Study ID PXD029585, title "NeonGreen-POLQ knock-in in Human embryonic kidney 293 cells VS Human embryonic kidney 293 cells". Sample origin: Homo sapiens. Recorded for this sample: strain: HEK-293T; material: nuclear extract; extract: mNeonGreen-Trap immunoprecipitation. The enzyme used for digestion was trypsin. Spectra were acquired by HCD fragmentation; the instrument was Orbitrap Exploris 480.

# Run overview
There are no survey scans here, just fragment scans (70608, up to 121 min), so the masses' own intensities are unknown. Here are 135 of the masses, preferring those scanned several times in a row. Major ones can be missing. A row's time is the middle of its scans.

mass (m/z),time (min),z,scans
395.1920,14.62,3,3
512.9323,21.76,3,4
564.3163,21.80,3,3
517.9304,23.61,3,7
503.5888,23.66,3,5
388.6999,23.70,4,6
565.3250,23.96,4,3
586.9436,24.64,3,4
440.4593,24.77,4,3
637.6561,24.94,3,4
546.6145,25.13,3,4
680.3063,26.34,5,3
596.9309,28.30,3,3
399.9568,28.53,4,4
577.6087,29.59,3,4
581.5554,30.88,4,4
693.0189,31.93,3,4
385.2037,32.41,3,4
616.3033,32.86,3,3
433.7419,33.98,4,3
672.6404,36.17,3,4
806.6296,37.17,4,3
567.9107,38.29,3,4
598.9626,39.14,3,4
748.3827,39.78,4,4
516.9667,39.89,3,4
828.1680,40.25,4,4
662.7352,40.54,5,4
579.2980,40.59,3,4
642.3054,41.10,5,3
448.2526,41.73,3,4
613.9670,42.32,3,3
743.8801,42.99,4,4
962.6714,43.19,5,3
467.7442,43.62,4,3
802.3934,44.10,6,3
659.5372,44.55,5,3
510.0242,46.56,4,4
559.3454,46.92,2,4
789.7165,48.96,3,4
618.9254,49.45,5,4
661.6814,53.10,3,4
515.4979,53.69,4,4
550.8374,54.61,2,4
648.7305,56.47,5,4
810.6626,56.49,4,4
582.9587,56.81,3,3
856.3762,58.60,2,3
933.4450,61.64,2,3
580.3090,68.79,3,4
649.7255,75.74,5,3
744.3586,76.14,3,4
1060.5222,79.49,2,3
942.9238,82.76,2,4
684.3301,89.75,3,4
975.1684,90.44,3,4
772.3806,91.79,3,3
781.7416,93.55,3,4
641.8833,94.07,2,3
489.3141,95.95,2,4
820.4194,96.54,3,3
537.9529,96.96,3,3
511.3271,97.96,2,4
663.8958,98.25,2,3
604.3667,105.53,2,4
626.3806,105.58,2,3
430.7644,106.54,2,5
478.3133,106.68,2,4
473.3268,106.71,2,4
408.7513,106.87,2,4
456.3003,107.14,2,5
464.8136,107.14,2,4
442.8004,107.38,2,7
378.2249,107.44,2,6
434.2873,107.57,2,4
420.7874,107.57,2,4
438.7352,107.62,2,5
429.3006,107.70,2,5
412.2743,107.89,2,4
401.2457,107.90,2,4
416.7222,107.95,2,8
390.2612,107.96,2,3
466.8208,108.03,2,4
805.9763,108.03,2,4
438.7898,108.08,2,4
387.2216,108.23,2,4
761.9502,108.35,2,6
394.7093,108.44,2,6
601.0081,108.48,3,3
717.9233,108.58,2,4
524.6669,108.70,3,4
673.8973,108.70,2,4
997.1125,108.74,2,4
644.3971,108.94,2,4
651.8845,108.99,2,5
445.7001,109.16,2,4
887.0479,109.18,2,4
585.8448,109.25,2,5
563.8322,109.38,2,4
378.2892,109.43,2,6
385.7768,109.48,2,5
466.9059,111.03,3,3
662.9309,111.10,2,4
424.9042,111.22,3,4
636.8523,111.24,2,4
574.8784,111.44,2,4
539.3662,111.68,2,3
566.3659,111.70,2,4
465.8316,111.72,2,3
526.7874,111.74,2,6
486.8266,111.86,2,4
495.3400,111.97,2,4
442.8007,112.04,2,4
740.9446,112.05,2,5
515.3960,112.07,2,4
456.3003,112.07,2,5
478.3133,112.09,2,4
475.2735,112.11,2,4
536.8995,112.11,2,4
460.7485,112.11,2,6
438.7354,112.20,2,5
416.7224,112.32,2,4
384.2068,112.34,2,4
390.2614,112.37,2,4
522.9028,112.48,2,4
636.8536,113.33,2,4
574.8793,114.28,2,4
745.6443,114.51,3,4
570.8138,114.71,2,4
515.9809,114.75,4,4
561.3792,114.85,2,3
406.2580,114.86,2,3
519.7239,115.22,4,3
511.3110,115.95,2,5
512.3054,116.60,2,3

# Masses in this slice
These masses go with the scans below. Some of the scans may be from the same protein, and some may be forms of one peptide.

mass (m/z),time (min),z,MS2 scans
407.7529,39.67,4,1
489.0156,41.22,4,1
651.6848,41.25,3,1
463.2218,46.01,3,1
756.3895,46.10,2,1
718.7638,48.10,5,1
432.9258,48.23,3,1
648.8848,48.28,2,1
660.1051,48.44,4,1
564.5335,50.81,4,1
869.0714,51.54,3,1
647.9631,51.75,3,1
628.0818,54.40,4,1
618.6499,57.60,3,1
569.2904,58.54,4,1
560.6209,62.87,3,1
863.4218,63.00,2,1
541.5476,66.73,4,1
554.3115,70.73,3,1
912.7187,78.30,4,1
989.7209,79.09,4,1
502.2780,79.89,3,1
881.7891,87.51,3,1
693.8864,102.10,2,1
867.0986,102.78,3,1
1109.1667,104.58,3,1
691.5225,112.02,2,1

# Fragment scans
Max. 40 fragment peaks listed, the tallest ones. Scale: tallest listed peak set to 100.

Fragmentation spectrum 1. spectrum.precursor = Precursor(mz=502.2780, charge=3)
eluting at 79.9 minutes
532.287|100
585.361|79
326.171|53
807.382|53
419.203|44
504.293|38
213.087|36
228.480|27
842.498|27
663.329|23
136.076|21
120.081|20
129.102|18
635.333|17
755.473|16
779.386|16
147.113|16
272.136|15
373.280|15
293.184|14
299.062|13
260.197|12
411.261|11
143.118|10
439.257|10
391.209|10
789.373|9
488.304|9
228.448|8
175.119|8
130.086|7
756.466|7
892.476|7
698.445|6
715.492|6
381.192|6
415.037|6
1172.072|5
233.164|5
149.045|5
Match: RDFLMSGLPDLLK
Est. probability: 99%
Annotation: 120.08 [F immonium] | 129.10 [y1-H2O] | 130.09 [y1-NH3] | 147.11 [y1] | 213.09 [PD internal] | 260.20 [y2] | 272.14 [b2] | 293.18 [y5++] | 326.17 [LPD internal] | 373.28 [y3] | 391.21 [a3] | 419.20 [b3] | 439.26 [LPDL internal] | 488.30 [y4] | 504.29 [a4] | 532.29 [b4] | 585.36 [y5] | 635.33 [a5] | 663.33 [b5] | 698.45 [y6] | 755.47 [y7] | 779.39 [a7] | 789.37 [b7-H2O] | 807.38 [b7] | 842.50 [y8]

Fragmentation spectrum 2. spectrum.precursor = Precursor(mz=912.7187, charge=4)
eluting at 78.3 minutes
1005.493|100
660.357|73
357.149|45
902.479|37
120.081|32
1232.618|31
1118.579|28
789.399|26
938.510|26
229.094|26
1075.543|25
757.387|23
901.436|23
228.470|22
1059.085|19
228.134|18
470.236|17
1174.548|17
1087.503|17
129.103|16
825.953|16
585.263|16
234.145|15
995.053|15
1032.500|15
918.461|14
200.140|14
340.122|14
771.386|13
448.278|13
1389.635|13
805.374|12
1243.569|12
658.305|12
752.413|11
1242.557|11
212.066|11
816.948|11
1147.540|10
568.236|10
Match: RLSLSPALQDALHTFPQLQVEQSGEGSPEEGAVR isolated at M+1
Est. probability: 90%
Annotation: 120.08 [F immonium] | 228.13 [GAV internal] | 752.41 [b14++] | 757.39 [y7] | 816.95 [b15-H2O++] | 825.95 [b15++] | 901.44 [y9] | 938.51 [b17++] | 995.05 [b18++] | 1059.09 [b19++] | 1087.50 [y11] | 1174.55 [y12]

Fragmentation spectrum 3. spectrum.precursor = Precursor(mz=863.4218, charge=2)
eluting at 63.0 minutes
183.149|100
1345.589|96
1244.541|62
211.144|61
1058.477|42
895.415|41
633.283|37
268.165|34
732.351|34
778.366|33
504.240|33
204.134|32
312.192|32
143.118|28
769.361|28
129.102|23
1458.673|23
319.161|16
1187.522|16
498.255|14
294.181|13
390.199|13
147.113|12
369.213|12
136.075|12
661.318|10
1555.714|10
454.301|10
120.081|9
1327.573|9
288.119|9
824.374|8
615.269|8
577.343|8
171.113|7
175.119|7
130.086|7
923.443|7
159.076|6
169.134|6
Match: GLPLTGEYYVENADGK
Est. probability: 99%
Annotation: 129.10 [y1-H2O] | 130.09 [y1-NH3] | 136.08 [Y immonium] | 143.12 [a2] | 147.11 [y1] | 159.08 [TG internal] | 171.11 [b2] | 183.15 [LP-CO internal] | 204.13 [y2] | 211.14 [LP internal] | 268.17 [b3] | 288.12 [TGE internal] | 294.18 [PLT-H2O internal] | 312.19 [PLT internal] | 319.16 [y3] | 369.21 [PLTG internal] | 390.20 [y4] | 498.26 [PLTGE internal] | 504.24 [y5] | 615.27 [y6-H2O] | 633.28 [y6] | 661.32 [PLTGEY internal] | 732.35 [y7] | 769.36 [y14-H2O++] | 778.37 [y14++] | 895.42 [y8] | 1058.48 [y9] | 1187.52 [y10] | 1244.54 [y11] | 1327.57 [y12-H2O] | 1345.59 [y12] | 1458.67 [y13] | 1555.71 [y14]

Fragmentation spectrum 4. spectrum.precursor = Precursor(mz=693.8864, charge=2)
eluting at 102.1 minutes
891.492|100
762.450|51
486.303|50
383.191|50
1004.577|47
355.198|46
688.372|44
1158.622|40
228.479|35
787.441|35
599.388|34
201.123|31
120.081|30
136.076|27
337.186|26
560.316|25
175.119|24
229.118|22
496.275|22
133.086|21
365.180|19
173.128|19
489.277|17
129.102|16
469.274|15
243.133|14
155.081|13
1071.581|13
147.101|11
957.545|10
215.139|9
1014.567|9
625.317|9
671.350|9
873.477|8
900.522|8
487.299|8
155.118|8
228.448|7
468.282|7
Match: [-17.0265]-QASIIEYLPTLR
Est. probability: 99%
Annotation: 136.08 [Y immonium] | 155.08 [a2] | 173.13 [SI-CO internal] | 175.12 [y1] | 201.12 [SI internal] | 215.14 [TL internal] | 243.13 [IE internal] | 355.20 [a4] | 365.18 [b4-H2O] | 383.19 [b4] | 468.28 [a5] | 469.27 [y4-NH3] | 486.30 [y4] | 496.28 [b5] | 599.39 [y5] | 625.32 [b6] | 762.45 [y6] | 873.48 [y7-H2O] | 891.49 [y7] | 1004.58 [y8]

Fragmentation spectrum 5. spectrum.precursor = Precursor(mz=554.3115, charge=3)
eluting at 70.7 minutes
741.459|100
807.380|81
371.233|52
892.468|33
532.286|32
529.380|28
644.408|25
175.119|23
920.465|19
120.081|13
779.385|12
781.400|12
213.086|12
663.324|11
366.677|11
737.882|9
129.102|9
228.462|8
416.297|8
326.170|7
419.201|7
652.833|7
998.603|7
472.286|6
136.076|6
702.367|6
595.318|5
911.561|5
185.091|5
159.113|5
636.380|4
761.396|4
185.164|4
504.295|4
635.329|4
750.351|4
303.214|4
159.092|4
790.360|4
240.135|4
Compared with scan 1, this peptide measures about 156.10 Da heavier. Recurring here: scan 1's b3, b4, b5 and b7. Shifted by that mass: that scan's y1 to 303.21 (y2 here), y2 to 416.30 (y3 here), y3 to 529.38 (y4 here), y4 to 644.41 (y5 here), y5 to 741.46 (y6 here).
Match: RDFLMSGLPDLLKR
Est. probability: 99%
Annotation: 120.08 [F immonium] | 175.12 [y1] | 185.09 [PD-CO internal] | 213.09 [PD internal] | 303.21 [y2] | 326.17 [LPD internal] | 366.68 [b6-H2O++] | 371.23 [y6++] | 416.30 [y3] | 419.20 [b3] | 504.30 [a4] | 529.38 [y4] | 532.29 [b4] | 635.33 [a5] | 644.41 [y5] | 663.32 [b5] | 741.46 [y6] | 750.35 [b6] | 779.39 [a7] | 790.36 [b7-NH3] | 807.38 [b7] | 892.47 [a8] | 911.56 [y8] | 920.47 [b8] | 998.60 [y9]

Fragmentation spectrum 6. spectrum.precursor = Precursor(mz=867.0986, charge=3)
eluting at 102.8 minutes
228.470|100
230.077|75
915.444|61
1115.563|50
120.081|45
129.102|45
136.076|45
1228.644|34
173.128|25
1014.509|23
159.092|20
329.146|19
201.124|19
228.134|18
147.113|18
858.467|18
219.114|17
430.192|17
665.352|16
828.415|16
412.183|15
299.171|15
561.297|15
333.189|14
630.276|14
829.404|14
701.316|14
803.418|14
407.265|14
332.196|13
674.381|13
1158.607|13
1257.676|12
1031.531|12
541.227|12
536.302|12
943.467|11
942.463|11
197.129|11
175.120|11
Match: DNVTEAAQLNDSIITVSYEEFLK
Est. probability: 99%
Annotation: 120.08 [F immonium] | 129.10 [y1-H2O] | 136.08 [Y immonium] | 147.11 [y1] | 173.13 [VT-CO internal] | 201.12 [VT internal] | 228.13 [LN internal] | 230.08 [b2] | 329.15 [b3] | 407.27 [y3] | 412.18 [b4-H2O] | 430.19 [b4] | 536.30 [y4] | 541.23 [b5-H2O] | 630.28 [b6] | 665.35 [y5] | 701.32 [b7] | 828.42 [y6] | 915.44 [y7] | 942.46 [b9] | 943.47 [b9 iso1] | 1014.51 [y8] | 1115.56 [y9] | 1228.64 [y10]

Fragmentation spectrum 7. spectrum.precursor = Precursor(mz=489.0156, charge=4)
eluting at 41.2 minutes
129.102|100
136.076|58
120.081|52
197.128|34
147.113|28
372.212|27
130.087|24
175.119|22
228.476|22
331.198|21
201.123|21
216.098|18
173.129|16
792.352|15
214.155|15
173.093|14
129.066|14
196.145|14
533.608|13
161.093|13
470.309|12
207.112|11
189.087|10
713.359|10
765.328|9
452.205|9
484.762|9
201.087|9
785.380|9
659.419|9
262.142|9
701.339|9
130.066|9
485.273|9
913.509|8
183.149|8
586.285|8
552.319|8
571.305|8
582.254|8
Match: QILSQLKEATQSHQVDK
Est. probability: 90%
Annotation: 129.10 [y1-H2O] | 130.09 [y1-NH3] | 147.11 [y1] | 214.16 [a2] | 262.14 [y2] | 484.76 [precursor-NH3++++] | 533.61 [y14+++] | 552.32 [b5-H2O] | 571.31 [y15+++] | 713.36 [y6]

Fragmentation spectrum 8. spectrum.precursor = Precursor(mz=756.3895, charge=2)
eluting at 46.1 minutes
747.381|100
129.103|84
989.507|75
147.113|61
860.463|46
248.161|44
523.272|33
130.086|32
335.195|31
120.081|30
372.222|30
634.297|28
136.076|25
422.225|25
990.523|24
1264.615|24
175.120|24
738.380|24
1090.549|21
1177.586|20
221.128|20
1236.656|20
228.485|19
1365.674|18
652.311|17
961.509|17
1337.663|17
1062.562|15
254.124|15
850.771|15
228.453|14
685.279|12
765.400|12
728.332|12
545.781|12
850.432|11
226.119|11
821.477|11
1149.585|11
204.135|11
Match: NRFSEILETSSTK
Est. probability: 99%
Annotation: 120.08 [F immonium] | 129.10 [y1-H2O] | 130.09 [y1-NH3] | 147.11 [y1] | 248.16 [y2] | 254.12 [b2-NH3] | 335.20 [y3] | 422.23 [y4] | 523.27 [y5] | 545.78 [b9++] | 634.30 [b5] | 652.31 [y6] | 747.38 [b6] | 765.40 [y7] | 860.46 [b7] | 961.51 [a8] | 989.51 [b8] | 1062.56 [a9] | 1090.55 [b9] | 1149.59 [a10] | 1177.59 [b10] | 1264.62 [b11] | 1337.66 [a12] | 1365.67 [b12]

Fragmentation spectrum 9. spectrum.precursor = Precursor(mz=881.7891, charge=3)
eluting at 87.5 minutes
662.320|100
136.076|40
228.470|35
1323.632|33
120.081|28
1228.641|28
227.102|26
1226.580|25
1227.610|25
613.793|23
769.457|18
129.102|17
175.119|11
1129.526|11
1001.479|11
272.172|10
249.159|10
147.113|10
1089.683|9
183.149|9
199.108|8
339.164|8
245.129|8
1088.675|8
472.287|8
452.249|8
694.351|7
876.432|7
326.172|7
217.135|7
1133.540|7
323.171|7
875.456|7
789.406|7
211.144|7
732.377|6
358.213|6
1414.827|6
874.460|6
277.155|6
Match: YLSSVLASAPFLAPPGAGSYAAGAGGYK
Est. probability: 90%
Annotation: 120.08 [F immonium] | 129.10 [y1-H2O] | 136.08 [Y immonium] | 147.11 [y1] | 217.14 [PF-CO internal] | 245.13 [PF internal] | 249.16 [a2] | 277.16 [b2] | 323.17 [APPG internal] | 339.16 [y8-NH3++] | 358.21 [PFL internal] | 613.79 [y14++] | 662.32 [y15++] | 694.35 [y8] | 874.46 [b9-H2O] | 875.46 [b9-H2O iso1] | 1129.53 [y13] | 1226.58 [y14] | 1323.63 [y15]

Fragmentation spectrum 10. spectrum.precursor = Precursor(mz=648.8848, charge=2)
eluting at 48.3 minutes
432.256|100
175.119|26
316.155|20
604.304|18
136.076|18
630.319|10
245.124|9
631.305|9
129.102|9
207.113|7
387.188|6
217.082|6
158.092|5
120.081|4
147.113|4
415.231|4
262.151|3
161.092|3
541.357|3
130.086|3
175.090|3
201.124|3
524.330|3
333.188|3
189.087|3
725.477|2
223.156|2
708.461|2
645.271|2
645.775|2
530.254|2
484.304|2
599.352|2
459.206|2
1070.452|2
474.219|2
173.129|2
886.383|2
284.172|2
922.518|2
Match: VTEEIAIPLRR
Est. probability: 99%
Annotation: 158.09 [y1-NH3] | 173.13 [a2] | 175.12 [y1] | 201.12 [b2] | 459.21 [b4] | 484.30 [y8++] | 524.33 [y4-NH3] | 541.36 [y4] | 599.35 [y10++] | 725.48 [y6]

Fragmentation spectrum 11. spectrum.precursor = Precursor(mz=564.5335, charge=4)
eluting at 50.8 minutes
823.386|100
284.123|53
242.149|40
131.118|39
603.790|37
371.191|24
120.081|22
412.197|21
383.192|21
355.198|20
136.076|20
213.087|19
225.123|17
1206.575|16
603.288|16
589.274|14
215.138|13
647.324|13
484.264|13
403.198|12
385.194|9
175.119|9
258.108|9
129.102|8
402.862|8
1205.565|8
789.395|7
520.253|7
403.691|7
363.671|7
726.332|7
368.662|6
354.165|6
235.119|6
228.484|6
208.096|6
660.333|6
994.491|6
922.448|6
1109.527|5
Match: RNNVYFSQSAANLDNAWKR isolated at M+1
Est. probability: 65%
Annotation: 120.08 [F immonium] | 136.08 [Y immonium] | 175.12 [y1] | 385.19 [b3] | 484.26 [b4] | 647.32 [b5] | 789.40 [y6]

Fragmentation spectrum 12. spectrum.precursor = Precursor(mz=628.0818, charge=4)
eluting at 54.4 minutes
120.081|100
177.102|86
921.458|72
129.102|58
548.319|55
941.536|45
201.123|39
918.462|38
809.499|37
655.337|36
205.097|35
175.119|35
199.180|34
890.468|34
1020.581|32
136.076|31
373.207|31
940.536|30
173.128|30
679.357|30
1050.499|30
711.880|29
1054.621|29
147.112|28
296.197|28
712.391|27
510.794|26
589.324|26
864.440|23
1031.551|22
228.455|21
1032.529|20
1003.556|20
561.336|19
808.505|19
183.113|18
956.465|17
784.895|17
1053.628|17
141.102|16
Match: LSETEDSVIIIDSSPTALKHPEK
Est. probability: 90%
Annotation: 129.10 [y1-H2O] | 147.11 [y1] | 173.13 [a2] | 183.11 [b2-H2O] | 201.12 [b2] | 373.21 [y3] | 510.79 [y9++] | 655.34 [y12++] | 711.88 [y13++] | 1003.56 [y9-NH3] | 1020.58 [y9]

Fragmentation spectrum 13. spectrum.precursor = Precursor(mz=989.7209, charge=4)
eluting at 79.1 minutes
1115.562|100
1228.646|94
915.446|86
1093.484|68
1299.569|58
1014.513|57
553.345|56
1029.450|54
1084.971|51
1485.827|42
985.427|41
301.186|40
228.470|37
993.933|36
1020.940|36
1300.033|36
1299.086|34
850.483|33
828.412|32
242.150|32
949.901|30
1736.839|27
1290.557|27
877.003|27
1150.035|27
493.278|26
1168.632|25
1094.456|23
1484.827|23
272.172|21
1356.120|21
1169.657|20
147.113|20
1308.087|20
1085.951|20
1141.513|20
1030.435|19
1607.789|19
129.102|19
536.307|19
Relative to scan 6, this peptide measures about 1356.58 Da heavier. Recurring here: scan 6's y1, y4, y6, y7, y8, y9 and y10.
Match: QMENTTSHANSRDNVTEAAQLNDSIITVSYEEFLK
Est. probability: 90%
Annotation: 129.10 [y1-H2O] | 147.11 [y1] | 242.15 [QL internal] | 536.31 [y4] | 828.41 [y6] | 915.45 [y7] | 949.90 [b17-NH3++] | 985.43 [b18-NH3++] | 993.93 [b18++] | 1014.51 [y8] | 1020.94 [b19-NH3++] | 1029.45 [b19++] | 1084.97 [b20-NH3++] | 1093.48 [b20++] | 1115.56 [y9] | 1141.51 [b21-NH3++] | 1228.65 [y10] | 1299.57 [b24-NH3++]

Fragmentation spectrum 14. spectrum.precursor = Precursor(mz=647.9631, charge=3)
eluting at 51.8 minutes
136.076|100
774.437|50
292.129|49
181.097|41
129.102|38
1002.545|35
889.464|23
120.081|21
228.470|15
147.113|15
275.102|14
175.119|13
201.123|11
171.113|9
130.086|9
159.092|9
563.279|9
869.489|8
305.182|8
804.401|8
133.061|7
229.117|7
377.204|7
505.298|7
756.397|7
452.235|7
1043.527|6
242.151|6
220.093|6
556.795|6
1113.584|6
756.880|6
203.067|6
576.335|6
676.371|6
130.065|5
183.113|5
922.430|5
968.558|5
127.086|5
Match: LDSSKDSGTEDMLWTEK
Est. probability: 90%
Annotation: 129.10 [y1-H2O] | 130.09 [y1-NH3] | 147.11 [y1] | 159.09 [W immonium] | 201.12 [a2] | 229.12 [b2] | 377.20 [y3] | 563.28 [y4] | 676.37 [y5] | 922.43 [y7]
Probable second peptide in the scan: YQLDPTASISAK [z=2] - 292.13 [b2] | 305.18 [y3] | 505.30 [y5] | 576.34 [y6] | 774.44 [y8] | 889.46 [y9] | 1002.55 [y10]

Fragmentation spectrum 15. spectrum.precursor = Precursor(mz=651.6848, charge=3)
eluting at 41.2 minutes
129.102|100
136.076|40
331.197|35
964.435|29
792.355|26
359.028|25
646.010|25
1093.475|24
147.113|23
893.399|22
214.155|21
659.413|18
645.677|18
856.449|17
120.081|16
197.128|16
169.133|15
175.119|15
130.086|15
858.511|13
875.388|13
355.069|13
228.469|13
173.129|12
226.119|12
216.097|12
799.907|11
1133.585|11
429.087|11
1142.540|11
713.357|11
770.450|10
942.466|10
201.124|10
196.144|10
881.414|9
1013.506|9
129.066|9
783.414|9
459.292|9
Match: QILSQLKEATQSHQVDK
Est. probability: 90%
Annotation: 129.10 [y1-H2O] | 130.09 [y1-NH3] | 147.11 [y1] | 214.16 [a2] | 645.68 [precursor-H2O+++] | 646.01 [precursor-NH3+++] | 713.36 [y6] | 799.91 [y14++] | 856.45 [y15++] | 942.47 [y8] | 1013.51 [y9] | 1142.54 [y10]

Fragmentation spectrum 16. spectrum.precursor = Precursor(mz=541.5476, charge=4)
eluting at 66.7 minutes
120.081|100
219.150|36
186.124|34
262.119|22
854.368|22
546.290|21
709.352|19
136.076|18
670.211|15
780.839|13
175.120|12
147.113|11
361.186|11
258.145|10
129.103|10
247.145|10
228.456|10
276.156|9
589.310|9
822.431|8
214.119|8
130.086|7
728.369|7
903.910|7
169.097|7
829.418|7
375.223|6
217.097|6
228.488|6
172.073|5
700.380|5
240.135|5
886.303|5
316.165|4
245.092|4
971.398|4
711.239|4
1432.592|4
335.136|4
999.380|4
Match: DRVFAPPKPSNILDYFRK
Est. probability: 60%
Annotation: 120.08 [F immonium] | 129.10 [y1-H2O] | 130.09 [y1-NH3] | 136.08 [Y immonium] | 147.11 [y1] | 316.17 [FAP internal] | 589.31 [b5] | 728.37 [y5]

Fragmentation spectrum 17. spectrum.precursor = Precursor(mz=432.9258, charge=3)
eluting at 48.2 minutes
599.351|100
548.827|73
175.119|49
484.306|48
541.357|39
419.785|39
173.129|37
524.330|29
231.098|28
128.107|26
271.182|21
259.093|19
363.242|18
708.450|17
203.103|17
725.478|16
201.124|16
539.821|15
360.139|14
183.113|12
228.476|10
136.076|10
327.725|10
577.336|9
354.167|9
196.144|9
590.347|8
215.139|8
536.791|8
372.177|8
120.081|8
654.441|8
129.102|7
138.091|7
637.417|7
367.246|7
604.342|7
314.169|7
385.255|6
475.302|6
Same neutral mass as scan 10, in a different charge state and at about the same time. The peaks in common include scan 10's b2, y1, y4, y6, y8++ and y10++.
Match: VTEEIAIPLRR
Est. probability: 99%
Annotation: 173.13 [a2] | 175.12 [y1] | 183.11 [b2-H2O] | 201.12 [b2] | 203.10 [TE-CO internal] | 231.10 [TE internal] | 259.09 [EE internal] | 271.18 [y4++] | 314.17 [EIA internal] | 327.73 [y5++] | 354.17 [EEI-H2O internal] | 360.14 [TEE internal] | 363.24 [y6++] | 367.25 [PLR internal] | 372.18 [EEI internal] | 419.79 [y7++] | 475.30 [y8-H2O++] | 484.31 [y8++] | 524.33 [y4-NH3] | 539.82 [y9-H2O++] | 541.36 [y4] | 548.83 [y9++] | 590.35 [y10-H2O++] | 599.35 [y10++] | 637.42 [y5-NH3] | 654.44 [y5] | 708.45 [y6-NH3] | 725.48 [y6]

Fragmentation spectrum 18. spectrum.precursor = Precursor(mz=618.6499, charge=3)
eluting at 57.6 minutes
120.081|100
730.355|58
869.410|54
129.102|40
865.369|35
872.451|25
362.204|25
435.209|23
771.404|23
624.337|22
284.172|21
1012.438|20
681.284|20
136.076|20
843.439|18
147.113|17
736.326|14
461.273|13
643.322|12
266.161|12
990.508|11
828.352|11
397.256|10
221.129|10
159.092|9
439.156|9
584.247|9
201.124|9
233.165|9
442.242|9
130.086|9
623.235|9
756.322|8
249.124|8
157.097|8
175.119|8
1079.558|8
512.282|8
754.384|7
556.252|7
Match: LGRDPTNDLTFYVSQK
Est. probability: 99%
Annotation: 120.08 [F immonium] | 129.10 [y1-H2O] | 130.09 [y1-NH3] | 136.08 [Y immonium] | 147.11 [y1] | 221.13 [TF-CO internal] | 249.12 [TF internal] | 362.20 [y3] | 435.21 [b8++] | 442.24 [b4] | 461.27 [y4] | 624.34 [y5] | 754.38 [b7] | 771.40 [y6] | 869.41 [b8] | 872.45 [y7]
Probable second peptide in the scan: SPHEGDLEFISMDLHK [z=3] - 284.17 [y2] | 397.26 [y3] | 512.28 [y4] | 643.32 [y5] | 730.36 [y6] | 736.33 [b7] | 843.44 [y7] | 865.37 [b8] | 990.51 [y8] | 1012.44 [b9]

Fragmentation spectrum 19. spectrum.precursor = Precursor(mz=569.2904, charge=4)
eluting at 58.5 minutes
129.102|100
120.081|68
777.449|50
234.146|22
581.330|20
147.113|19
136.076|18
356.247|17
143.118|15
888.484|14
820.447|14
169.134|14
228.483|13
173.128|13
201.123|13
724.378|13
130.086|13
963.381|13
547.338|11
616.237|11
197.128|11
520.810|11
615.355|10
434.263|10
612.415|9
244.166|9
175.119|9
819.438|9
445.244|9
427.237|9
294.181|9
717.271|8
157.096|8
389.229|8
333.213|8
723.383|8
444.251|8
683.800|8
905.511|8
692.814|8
Match: ISDFHETYTFKQPVFTVSK
Est. probability: 90%
Annotation: 120.08 [F immonium] | 129.10 [y1-H2O] | 130.09 [y1-NH3] | 136.08 [Y immonium] | 147.11 [y1] | 169.13 [PV-CO internal] | 173.13 [a2] | 197.13 [PV internal] | 201.12 [b2] | 234.15 [y2] | 333.21 [y3] | 389.23 [y7++] | 434.26 [y4] | 444.25 [y8-H2O++] | 445.24 [PVFT internal] | 581.33 [y5] | 777.45 [y7] | 888.48 [y8-NH3] | 905.51 [y8]

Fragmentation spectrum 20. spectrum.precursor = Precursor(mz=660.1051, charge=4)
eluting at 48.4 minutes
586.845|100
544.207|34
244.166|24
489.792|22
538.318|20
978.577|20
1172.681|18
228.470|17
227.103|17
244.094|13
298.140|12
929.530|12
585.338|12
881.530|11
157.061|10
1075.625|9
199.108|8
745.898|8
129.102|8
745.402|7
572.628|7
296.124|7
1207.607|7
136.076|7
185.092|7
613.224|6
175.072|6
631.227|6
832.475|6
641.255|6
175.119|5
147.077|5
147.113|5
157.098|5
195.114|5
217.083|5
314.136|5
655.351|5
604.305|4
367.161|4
Match: no confident match

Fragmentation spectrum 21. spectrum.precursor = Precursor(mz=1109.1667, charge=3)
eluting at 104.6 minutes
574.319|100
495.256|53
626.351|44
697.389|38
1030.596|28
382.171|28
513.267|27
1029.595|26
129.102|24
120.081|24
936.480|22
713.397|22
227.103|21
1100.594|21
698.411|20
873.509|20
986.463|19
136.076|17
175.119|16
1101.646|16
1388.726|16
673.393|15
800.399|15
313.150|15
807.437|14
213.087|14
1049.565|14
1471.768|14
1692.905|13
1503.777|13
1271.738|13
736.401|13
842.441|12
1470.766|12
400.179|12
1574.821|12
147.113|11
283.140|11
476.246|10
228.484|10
Match: GFTDADNTWEPEENLDCPELIEAFLNSQK
Est. probability: 90%
Annotation: 120.08 [F immonium] | 129.10 [y1-H2O] | 147.11 [y1] | 476.25 [y4] | 736.40 [y6] | 807.44 [y7] | 936.48 [y8] | 1049.57 [y9]

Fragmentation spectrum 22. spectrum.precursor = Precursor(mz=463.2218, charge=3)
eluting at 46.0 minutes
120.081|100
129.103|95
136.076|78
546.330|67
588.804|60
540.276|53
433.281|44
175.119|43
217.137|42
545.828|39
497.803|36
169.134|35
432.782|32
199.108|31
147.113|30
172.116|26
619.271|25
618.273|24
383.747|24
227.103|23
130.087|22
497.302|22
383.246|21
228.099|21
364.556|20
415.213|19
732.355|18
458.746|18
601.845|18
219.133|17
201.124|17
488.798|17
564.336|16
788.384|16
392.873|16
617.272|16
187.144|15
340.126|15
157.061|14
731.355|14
Match: ISDFHETYTFK
Est. probability: 90%
Annotation: 120.08 [F immonium] | 129.10 [y1-H2O] | 130.09 [y1-NH3] | 136.08 [Y immonium] | 147.11 [y1] | 201.12 [b2] | 540.28 [y4-H2O] | 788.38 [y6]

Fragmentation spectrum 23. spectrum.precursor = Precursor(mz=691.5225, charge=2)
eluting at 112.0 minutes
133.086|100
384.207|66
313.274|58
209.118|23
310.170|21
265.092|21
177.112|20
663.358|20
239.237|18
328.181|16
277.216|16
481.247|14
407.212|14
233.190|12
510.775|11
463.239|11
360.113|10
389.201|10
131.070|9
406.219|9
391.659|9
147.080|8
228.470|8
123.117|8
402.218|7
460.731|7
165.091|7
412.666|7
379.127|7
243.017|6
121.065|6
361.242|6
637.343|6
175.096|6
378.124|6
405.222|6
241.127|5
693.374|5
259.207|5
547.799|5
Match: no reliable match

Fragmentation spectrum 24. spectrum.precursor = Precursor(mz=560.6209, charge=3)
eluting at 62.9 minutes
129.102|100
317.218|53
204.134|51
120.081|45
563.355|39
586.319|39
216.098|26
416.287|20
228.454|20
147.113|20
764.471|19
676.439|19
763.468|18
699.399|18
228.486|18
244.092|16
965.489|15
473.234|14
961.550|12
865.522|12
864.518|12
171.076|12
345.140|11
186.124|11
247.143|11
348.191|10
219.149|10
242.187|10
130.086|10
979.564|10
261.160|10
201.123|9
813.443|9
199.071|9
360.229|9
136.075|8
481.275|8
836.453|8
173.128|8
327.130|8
Match: NEISGTLEDDFLKAK
Est. probability: 90%
Annotation: 120.08 [F immonium] | 129.10 [y1-H2O] | 130.09 [y1-NH3] | 147.11 [y1] | 201.12 [y2-NH3] | 216.10 [a2] | 244.09 [b2] | 836.45 [y7] | 965.49 [y8]
Probable second peptide in the scan: LKESGAINTSLFVLGK [z=3] - 204.13 [y2] | 242.19 [b2] | 317.22 [y3] | 416.29 [y4] | 563.36 [y5] | 586.32 [b6] | 676.44 [y6] | 699.40 [b7] | 763.47 [y7] | 813.44 [b8] | 864.52 [y8]

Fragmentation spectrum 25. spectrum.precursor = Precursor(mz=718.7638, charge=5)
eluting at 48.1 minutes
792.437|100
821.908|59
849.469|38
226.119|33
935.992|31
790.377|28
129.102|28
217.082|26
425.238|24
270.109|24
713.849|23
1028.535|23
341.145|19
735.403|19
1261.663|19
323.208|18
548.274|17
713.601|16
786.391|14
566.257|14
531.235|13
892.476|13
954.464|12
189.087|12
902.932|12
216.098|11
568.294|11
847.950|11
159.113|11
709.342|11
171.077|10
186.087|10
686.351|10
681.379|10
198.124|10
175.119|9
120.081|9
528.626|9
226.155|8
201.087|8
Match: TDTNVSKPSFAAESVGQSAEPPKPSVEPALQQHR
Est. probability: 90%
Annotation: 120.08 [F immonium] | 175.12 [y1] | 186.09 [GQ internal] | 189.09 [a2] | 201.09 [AE internal] | 216.10 [TN internal] | 217.08 [b2] | 226.16 [KP internal] | 323.21 [PPK internal] | 425.24 [y7++] | 528.63 [y14+++] | 568.29 [y4] | 681.38 [y5] | 792.44 [y14++] | 847.95 [y15-H2O++] | 849.47 [y7] | 892.48 [y16++] | 935.99 [y17++] | 1028.54 [y19++] | 1261.66 [y11]

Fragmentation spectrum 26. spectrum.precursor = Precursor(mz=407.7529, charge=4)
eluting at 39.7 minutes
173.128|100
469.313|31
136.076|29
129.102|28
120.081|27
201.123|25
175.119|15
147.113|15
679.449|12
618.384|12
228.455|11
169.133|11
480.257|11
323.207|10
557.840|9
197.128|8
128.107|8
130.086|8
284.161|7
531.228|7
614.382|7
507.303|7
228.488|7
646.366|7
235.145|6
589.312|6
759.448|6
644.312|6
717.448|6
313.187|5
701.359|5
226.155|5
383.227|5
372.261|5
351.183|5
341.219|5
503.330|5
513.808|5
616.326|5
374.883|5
Match: TVTVLAQVHPIPPKK
Est. probability: 99%
Annotation: 129.10 [y1-H2O] | 130.09 [y1-NH3] | 147.11 [y1] | 173.13 [a2] | 201.12 [b2] | 226.16 [PK internal] | 284.16 [b3-H2O] | 313.19 [LAQ internal] | 323.21 [PPK internal] | 372.26 [y3] | 383.23 [b4-H2O] | 469.31 [y4] | 513.81 [y9-NH3++] | 557.84 [y10++] | 614.38 [y11++] | 679.45 [y6]

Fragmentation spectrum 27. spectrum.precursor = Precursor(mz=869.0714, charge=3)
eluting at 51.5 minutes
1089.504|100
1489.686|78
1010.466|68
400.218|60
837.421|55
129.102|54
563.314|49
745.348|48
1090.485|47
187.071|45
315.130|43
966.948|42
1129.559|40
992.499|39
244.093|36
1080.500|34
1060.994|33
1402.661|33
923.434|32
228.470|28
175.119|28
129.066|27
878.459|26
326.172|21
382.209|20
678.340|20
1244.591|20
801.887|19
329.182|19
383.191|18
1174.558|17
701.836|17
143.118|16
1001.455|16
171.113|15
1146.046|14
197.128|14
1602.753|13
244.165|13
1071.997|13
Match: AGEGLGTSSGDAISGTDHNSLDSSLTR
Est. probability: 99%
Annotation: 129.07 [b2] | 143.12 [GL-CO internal] | 171.11 [GL internal] | 175.12 [y1] | 187.07 [GE internal] | 244.09 [GEG internal] | 315.13 [b4] | 329.18 [GLGT internal] | 563.31 [y5] | 678.34 [y6] | 701.84 [y13++] | 745.35 [y14++] | 801.89 [y15++] | 837.42 [y16++] | 878.46 [y8] | 923.43 [y18++] | 966.95 [y19++] | 992.50 [y9] | 1001.46 [y20-H2O++] | 1010.47 [y20++] | 1060.99 [y21++] | 1080.50 [y22-H2O++] | 1089.50 [y22++] | 1129.56 [y10] | 1146.05 [y23++] | 1174.56 [y24++] | 1244.59 [y11] | 1402.66 [y13] | 1489.69 [y14] | 1602.75 [y15]

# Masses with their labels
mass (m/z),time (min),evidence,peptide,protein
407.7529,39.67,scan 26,TVTVLAQVHPIPPKK,ATAD5
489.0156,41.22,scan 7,QILSQLKEATQSHQVDK,ATAD5
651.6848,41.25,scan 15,QILSQLKEATQSHQVDK,ATAD5
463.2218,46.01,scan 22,ISDFHETYTFK,BCOR
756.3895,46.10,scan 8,NRFSEILETSSTK,BCOR
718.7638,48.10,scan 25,TDTNVSKPSFAAESVGQSAEPPKPSVEPALQQHR,BCOR
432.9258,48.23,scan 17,VTEEIAIPLRR,ATAD5
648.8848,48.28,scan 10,VTEEIAIPLRR,ATAD5
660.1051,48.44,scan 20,unlabelled,-
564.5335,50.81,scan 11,RNNVYFSQSAANLDNAWKR isolated at M+1 (uncertain),"ATAD5, if the peptide is right"
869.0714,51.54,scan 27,AGEGLGTSSGDAISGTDHNSLDSSLTR,PRR12
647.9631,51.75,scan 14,LDSSKDSGTEDMLWTEK,ATAD5
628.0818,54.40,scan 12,LSETEDSVIIIDSSPTALKHPEK,ATAD5
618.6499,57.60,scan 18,LGRDPTNDLTFYVSQK,ATAD5
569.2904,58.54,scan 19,ISDFHETYTFKQPVFTVSK,BCOR
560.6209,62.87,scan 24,NEISGTLEDDFLKAK,NKAPD1
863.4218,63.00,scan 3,GLPLTGEYYVENADGK,BCOR
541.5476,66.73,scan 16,DRVFAPPKPSNILDYFRK (uncertain),"ATAD5, if the peptide is right"
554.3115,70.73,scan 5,RDFLMSGLPDLLKR,ATAD5
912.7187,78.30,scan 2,RLSLSPALQDALHTFPQLQVEQSGEGSPEEGAVR isolated at M+1,PRR12
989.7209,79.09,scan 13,QMENTTSHANSRDNVTEAAQLNDSIITVSYEEFLK,ATAD5
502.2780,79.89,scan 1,RDFLMSGLPDLLK,ATAD5
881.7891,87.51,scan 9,YLSSVLASAPFLAPPGAGSYAAGAGGYK,PRR12
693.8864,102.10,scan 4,[-17.0265]-QASIIEYLPTLR,ATAD5
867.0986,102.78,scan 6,DNVTEAAQLNDSIITVSYEEFLK,ATAD5
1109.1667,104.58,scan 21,GFTDADNTWEPEENLDCPELIEAFLNSQK,CBX3
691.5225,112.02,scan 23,unlabelled,-

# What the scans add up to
- Scans 1, 4, 5, 6, 7, 10, 12, 13, 14, 15, 17, 18 and 26: 11 peptides of ATPase family AAA domain-containing protein 5 (ATAD5, Q96QE3). These scans cover residues 238-272, 321-335, 720-730, 743-765, 835-848, 1041-1057, 1166-1182, 1737-1752 and 1791-1802 of its 1844 residues. Scans 11 and 16 may belong here too.
- Scans 2, 9 and 27: 3 peptides of Proline-rich protein 12 (PRR12, Q9ULL5). These scans cover residues 589-616, 1234-1260 and 1899-1932 of its 2036 residues.
- Scans 3, 8, 19, 22 and 25: 5 peptides of BCL-6 corepressor (BCOR, Q6W2J9). These scans cover residues 762-774, 817-850, 862-880 and 1376-1391 of its 1755 residues.